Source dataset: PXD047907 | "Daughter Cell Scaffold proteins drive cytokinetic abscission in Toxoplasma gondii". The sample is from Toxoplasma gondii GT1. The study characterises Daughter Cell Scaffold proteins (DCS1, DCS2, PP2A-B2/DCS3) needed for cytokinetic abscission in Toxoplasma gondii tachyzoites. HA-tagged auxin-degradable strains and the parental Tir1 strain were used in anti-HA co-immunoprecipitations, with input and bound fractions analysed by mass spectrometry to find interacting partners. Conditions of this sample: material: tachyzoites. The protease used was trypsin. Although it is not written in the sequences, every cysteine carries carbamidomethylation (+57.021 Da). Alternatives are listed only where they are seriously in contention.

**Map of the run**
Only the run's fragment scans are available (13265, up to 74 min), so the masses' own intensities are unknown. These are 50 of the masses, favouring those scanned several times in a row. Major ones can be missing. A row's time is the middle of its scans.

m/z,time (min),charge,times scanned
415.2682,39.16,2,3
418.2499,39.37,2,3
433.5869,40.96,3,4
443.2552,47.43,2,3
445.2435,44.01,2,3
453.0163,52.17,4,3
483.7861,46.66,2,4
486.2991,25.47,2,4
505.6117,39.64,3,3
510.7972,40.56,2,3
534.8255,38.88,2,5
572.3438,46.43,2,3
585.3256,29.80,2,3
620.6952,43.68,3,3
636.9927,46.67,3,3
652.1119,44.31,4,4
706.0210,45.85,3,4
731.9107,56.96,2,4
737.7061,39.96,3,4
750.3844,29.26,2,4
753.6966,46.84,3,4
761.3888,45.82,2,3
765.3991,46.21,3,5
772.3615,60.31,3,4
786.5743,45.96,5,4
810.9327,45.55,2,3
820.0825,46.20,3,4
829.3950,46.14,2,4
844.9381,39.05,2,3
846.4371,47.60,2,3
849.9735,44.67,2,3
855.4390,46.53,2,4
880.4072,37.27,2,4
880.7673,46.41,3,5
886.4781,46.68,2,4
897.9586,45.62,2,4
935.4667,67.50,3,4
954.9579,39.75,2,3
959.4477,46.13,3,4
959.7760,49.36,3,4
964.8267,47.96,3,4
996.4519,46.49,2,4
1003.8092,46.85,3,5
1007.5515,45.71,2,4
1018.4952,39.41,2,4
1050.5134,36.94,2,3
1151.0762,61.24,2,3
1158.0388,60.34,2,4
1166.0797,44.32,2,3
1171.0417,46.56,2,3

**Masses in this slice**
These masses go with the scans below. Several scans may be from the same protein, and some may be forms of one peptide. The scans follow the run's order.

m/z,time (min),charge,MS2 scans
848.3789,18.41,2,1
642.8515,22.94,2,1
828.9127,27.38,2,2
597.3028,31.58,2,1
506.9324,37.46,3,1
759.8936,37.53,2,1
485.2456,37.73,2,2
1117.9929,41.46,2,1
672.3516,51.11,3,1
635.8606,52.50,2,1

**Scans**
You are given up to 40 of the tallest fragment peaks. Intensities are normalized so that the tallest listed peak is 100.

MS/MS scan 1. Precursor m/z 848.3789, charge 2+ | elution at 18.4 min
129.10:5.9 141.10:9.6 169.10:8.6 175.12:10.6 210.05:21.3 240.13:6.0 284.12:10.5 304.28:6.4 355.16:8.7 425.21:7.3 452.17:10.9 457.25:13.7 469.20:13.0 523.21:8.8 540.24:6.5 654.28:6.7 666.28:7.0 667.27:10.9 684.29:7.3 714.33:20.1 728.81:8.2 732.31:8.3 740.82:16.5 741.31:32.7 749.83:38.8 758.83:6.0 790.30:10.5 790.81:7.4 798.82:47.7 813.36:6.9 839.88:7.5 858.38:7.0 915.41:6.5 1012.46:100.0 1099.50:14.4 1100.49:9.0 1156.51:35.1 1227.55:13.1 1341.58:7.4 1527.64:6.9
Marked peaks: y1 +R at 175.12, y4 +PNA at 457.25, y6 +PC at 714.33, y8 +GS at 858.38, y9 +G at 915.41, y10 +P at 1012.46, y11 +S at 1099.50, y12 +G at 1156.51, y13 +A at 1227.55, y14 +N at 1341.58, y15++ +D at 728.81, y16 +A at 1527.64, b2 +AP at 169.10, b3 +A at 240.13, b4 +D at 355.16, b5 +N at 469.20, b6 +A at 540.24, b8 +GS at 684.29, b5-NH3 at 452.17, b6-NH3 at 523.21, b8-H2O at 666.28, b8-NH3 at 667.27, a2 at 141.10, prec-NH3++ at 839.88, PAD internal at 284.12
Best candidate: APADNAGSPGGSPCPNAR
Probability correct: 99%
Protein: Endonuclease/exonuclease/phosphatase family protein (TGGT1_288800, S7VY97)

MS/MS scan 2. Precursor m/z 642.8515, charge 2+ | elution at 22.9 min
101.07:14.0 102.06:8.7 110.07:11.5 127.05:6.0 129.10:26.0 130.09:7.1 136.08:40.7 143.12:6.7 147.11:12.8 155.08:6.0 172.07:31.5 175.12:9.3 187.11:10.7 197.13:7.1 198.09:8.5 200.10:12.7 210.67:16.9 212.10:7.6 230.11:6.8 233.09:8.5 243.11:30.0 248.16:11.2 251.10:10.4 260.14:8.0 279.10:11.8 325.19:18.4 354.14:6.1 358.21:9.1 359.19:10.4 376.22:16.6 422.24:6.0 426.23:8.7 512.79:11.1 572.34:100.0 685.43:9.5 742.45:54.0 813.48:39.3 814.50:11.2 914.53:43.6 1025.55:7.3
Marked peaks: y1 +K at 147.11, y2 +T at 248.16, y3 +Q at 376.22, y5 +PV at 572.34, y7 +GL at 742.45, y8 +A at 813.48, y9 +T at 914.53, b2 +GN at 172.07, b3 +A at 243.11, y1-H2O at 129.10, y1-NH3 at 130.09, y3-H2O at 358.21, y3-NH3 at 359.19, y10-H2O++ at 512.79, b4-NH3 at 354.14, PV internal at 197.13, AQ internal at 200.10, QT-H2O internal at 212.10, QT internal at 230.11, PVQ internal at 325.19, PVQT internal at 426.23, immonium Q at 101.07
Best candidate: GNAQTAGLPVQTK
Probability correct: 99%
Protein: AN1 family Zinc finger domain-containing protein (TGGT1_221910, S7ULB3)

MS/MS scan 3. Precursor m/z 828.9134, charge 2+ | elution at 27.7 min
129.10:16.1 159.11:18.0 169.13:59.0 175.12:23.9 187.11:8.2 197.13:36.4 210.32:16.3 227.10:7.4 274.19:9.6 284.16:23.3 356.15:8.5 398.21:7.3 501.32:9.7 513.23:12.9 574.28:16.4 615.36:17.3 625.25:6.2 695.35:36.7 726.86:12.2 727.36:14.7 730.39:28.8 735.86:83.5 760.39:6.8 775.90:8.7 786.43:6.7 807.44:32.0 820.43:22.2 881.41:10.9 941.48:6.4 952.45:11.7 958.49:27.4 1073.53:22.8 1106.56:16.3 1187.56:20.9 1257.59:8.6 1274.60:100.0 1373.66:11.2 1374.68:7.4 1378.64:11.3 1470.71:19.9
Marked peaks: no assignments
Best candidate: not identified

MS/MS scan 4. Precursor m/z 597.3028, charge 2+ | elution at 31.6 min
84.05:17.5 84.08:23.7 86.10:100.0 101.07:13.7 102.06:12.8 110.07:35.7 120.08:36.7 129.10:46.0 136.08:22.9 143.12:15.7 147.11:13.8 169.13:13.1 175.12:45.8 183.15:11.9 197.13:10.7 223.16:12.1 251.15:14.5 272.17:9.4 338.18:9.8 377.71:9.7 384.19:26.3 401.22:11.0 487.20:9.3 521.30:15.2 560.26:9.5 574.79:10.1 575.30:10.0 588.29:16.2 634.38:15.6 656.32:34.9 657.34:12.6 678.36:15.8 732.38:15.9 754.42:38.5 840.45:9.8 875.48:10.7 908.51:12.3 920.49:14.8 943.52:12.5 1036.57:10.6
Marked peaks: y1 +R at 175.12, y2 +P at 272.17, y6 at 678.36, y8 +EL at 920.49, prec-H2O++ at 588.29, immonium E-H2O at 84.05, immonium L/I at 86.10, immonium E at 102.06, immonium Y at 136.08
Best candidate: LCELYSGVPR
Probability correct: 90%
Protein: Endonuclease/exonuclease/phosphatase family protein (TGGT1_288800, S7VY97)

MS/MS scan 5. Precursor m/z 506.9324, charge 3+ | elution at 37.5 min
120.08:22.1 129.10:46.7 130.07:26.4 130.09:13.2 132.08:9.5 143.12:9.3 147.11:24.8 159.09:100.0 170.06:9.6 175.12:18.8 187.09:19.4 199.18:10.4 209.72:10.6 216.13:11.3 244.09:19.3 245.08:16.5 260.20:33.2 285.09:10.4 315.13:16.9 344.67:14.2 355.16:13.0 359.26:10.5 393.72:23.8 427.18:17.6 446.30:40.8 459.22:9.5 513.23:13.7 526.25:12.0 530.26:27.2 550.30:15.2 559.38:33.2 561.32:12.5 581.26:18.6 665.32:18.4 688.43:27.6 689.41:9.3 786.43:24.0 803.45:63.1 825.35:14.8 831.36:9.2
Marked peaks: y1 +K at 147.11, y2 +L at 260.20, y3 +V at 359.26, y4 +S at 446.30, y5 +L at 559.38, y6 +E at 688.43, y7 +D at 803.45, b2 +SK at 216.13, b4 +DQ at 459.22, b5 +A at 530.26, b7 +WD at 831.36, y1-H2O at 129.10, y1-NH3 at 130.09, y7-NH3 at 786.43, y7-NH3++ at 393.72, b5-NH3 at 513.23, DQ internal at 244.09, DE internal at 245.08, DQA internal at 315.13, immonium W at 159.09
Best candidate: SKDQAWDELSVLK
Probability correct: 99%
Protein: Peptidyl-prolyl cis-trans isomerase (TGGT1_258930, A0A125YRF9)

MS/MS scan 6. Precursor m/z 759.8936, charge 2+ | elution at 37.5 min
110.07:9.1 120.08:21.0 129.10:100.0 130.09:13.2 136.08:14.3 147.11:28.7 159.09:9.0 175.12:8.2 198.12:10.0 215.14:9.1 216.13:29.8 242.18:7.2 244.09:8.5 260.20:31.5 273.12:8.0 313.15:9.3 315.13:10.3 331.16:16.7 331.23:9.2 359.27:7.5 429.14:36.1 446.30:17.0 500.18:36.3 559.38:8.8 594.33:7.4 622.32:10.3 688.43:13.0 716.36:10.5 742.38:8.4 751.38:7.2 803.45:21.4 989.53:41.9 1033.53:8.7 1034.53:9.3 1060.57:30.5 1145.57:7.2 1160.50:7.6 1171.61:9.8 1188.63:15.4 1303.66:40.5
Same neutral mass as scan 5, at another charge and at about the same time. Recurring here: scan 5's b2, y1, y2, y3, y4, y5, y6 and y7.
Marked peaks: y1 +K at 147.11, y2 +L at 260.20, y3 +V at 359.27, y4 +S at 446.30, y5 +L at 559.38, y6 +E at 688.43, y7 +D at 803.45, y8 +W at 989.53, y9 +A at 1060.57, y10 +Q at 1188.63, y11 +D at 1303.66, b2 +SK at 216.13, b3 +D at 331.16, y1-H2O at 129.10, y1-NH3 at 130.09, y10-NH3 at 1171.61, b2-H2O at 198.12, b3-H2O at 313.15, prec-NH3++ at 751.38, DQA internal at 315.13, immonium W at 159.09
Best candidate: SKDQAWDELSVLK
Probability correct: 99%
Protein: Peptidyl-prolyl cis-trans isomerase (TGGT1_258930, A0A125YRF9)

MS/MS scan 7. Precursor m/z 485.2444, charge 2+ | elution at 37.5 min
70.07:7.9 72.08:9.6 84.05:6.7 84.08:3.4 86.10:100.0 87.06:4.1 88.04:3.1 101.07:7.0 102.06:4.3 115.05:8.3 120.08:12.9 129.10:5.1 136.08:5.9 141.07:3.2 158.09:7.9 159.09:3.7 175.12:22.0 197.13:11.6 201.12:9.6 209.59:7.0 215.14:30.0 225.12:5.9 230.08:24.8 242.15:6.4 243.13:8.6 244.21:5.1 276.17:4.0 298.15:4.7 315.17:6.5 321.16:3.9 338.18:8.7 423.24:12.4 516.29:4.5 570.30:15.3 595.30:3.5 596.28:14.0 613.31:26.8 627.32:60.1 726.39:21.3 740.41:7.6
Marked peaks: y1 +R at 175.12, y2 +T at 276.17, y3 +F at 423.24, y4 +F at 570.30, y5 +G at 627.32, y6 +L at 740.41, b2 +GG at 115.05, b3 +D at 230.08, y1-NH3 at 158.09, a2 at 87.06, immonium L/I at 86.10, immonium D at 88.04, immonium F at 120.08
Best candidate: GGDLGFFTR
Probability correct: 99%
Protein: Peptidyl-prolyl cis-trans isomerase (TGGT1_258930, A0A125YRF9)

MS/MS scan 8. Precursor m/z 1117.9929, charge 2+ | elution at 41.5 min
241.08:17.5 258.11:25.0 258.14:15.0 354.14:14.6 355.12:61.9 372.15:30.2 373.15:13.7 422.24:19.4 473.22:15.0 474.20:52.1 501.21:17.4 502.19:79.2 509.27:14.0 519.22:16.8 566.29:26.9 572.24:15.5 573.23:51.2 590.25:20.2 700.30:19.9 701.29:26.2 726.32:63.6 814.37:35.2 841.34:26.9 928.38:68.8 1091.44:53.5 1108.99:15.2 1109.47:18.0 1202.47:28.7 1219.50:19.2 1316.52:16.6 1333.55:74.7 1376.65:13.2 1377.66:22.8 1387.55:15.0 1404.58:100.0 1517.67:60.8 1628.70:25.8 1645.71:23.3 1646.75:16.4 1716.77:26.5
Marked peaks: y3 +FQK at 422.24, y4 +S at 509.27, y5 +G at 566.29, y6 +C at 726.32, y7 +D at 841.34, y8 +S at 928.38, y9 +Y at 1091.44, y10 +Q at 1219.50, y11 +N at 1333.55, y12 +A at 1404.58, y13 +L at 1517.67, y14 +Q at 1645.71, y15 +A at 1716.77, b2 +QE at 258.11, b3 +N at 372.15, b4 +F at 519.22, b5 +A at 590.25, y2-NH3 at 258.14, y10-NH3 at 1202.47, y11-NH3 at 1316.52, y12-NH3 at 1387.55, y14-NH3 at 1628.70, b2-NH3 at 241.08, b3-H2O at 354.14, b3-NH3 at 355.12, b4-H2O at 501.21, b4-NH3 at 502.19, b5-H2O at 572.24, b5-NH3 at 573.23, b6-H2O at 700.30, b6-NH3 at 701.29, b7-NH3 at 814.37, prec-H2O++ at 1108.99, prec-NH3++ at 1109.47
Best candidate: QENFAQLANQYSDCGSFQK
Probability correct: 99%
Protein: Peptidyl-prolyl cis-trans isomerase (TGGT1_258930, A0A125YRF9)

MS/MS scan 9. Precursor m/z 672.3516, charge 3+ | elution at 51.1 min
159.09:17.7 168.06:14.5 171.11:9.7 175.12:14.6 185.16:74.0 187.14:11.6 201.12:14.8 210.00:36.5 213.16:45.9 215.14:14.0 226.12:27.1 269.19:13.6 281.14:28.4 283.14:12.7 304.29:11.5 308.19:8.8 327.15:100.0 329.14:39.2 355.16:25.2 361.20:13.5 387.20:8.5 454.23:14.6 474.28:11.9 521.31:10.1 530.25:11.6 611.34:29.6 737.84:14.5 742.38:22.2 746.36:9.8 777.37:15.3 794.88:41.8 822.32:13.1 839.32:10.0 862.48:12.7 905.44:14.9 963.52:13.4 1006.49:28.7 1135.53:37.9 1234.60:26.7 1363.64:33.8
Marked peaks: y1 +R at 175.12, y2 +W at 361.20, y3 +L at 474.28, y4 +H at 611.34, y5 +M at 742.38, y6 +Y at 905.44, y7 +T at 1006.49, y8 +E at 1135.53, y9 +V at 1234.60, y10 +E at 1363.64, y11++ +Q at 746.36, y12++ +P at 794.88, b2 +LV at 213.16, y11-NH3++ at 737.84, a2 at 185.16, LT-CO internal at 187.14, LT internal at 215.14, PQ internal at 226.12, PQE internal at 355.16, PQEV internal at 454.23, immonium W at 159.09
Best candidate: LVLTPQEVETYMHLWR
Probability correct: 99%
Protein: EF hand domain-containing protein (TGGT1_227800, S7UXC8)

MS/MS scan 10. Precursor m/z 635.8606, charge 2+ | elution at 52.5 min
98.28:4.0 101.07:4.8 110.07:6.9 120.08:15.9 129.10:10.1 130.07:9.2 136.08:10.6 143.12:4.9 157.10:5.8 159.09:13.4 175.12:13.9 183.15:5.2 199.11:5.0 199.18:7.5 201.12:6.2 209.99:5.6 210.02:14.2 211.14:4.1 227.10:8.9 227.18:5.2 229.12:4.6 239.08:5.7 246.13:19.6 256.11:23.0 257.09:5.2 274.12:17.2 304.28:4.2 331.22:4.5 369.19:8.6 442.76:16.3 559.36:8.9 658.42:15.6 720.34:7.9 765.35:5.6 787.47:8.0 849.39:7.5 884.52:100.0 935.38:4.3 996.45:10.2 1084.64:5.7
Marked peaks: y1 +R at 175.12, y5 at 559.36, y6 +V at 658.42, y7 +E at 787.47, y8 +P at 884.52, y8++ at 442.76, y10 +SI at 1084.64, b2 +WS at 274.12, b2-H2O at 256.11, b3-H2O at 369.19, a2 at 246.13, IP-CO internal at 183.15, PE-CO internal at 199.11, LL-CO internal at 199.18, SI internal at 201.12, IP internal at 211.14, PE internal at 227.10, LL internal at 227.18, EV internal at 229.12, immonium W at 159.09
Best candidate: WSIPEVASLLR
Probability correct: 99%
Protein: Endonuclease/exonuclease/phosphatase family protein (TGGT1_288800, S7VY97)

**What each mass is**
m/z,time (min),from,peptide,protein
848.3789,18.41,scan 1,APADNAGSPGGSPCPNAR,Endonuclease/exonuclease/phosphatase family protein (S7VY97)
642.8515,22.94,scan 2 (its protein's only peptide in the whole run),GNAQTAGLPVQTK,AN1 family Zinc finger domain-containing protein (S7ULB3) (rests on one peptide)
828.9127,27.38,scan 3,not assigned,-
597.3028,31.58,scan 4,LCELYSGVPR,Endonuclease/exonuclease/phosphatase family protein (S7VY97)
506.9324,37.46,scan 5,SKDQAWDELSVLK,Peptidyl-prolyl cis-trans isomerase (A0A125YRF9)
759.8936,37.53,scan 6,SKDQAWDELSVLK,Peptidyl-prolyl cis-trans isomerase (A0A125YRF9)
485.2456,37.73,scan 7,GGDLGFFTR,Peptidyl-prolyl cis-trans isomerase (A0A125YRF9)
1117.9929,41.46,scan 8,QENFAQLANQYSDCGSFQK,Peptidyl-prolyl cis-trans isomerase (A0A125YRF9)
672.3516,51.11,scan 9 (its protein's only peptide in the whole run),LVLTPQEVETYMHLWR,EF hand domain-containing protein (S7UXC8) (rests on one peptide)
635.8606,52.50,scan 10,WSIPEVASLLR,Endonuclease/exonuclease/phosphatase family protein (S7VY97)

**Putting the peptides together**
- Scans 1, 4 and 10: 3 peptides of Endonuclease/exonuclease/phosphatase family protein (TGGT1_288800, S7VY97). These scans cover residues 16-33, 649-658 and 777-787 of its 842 residues.
- Scans 5, 6, 7 and 8: 3 peptides of Peptidyl-prolyl cis-trans isomerase (TGGT1_258930, A0A125YRF9). These scans cover residues 36-48 and 53-80 of its 116 residues.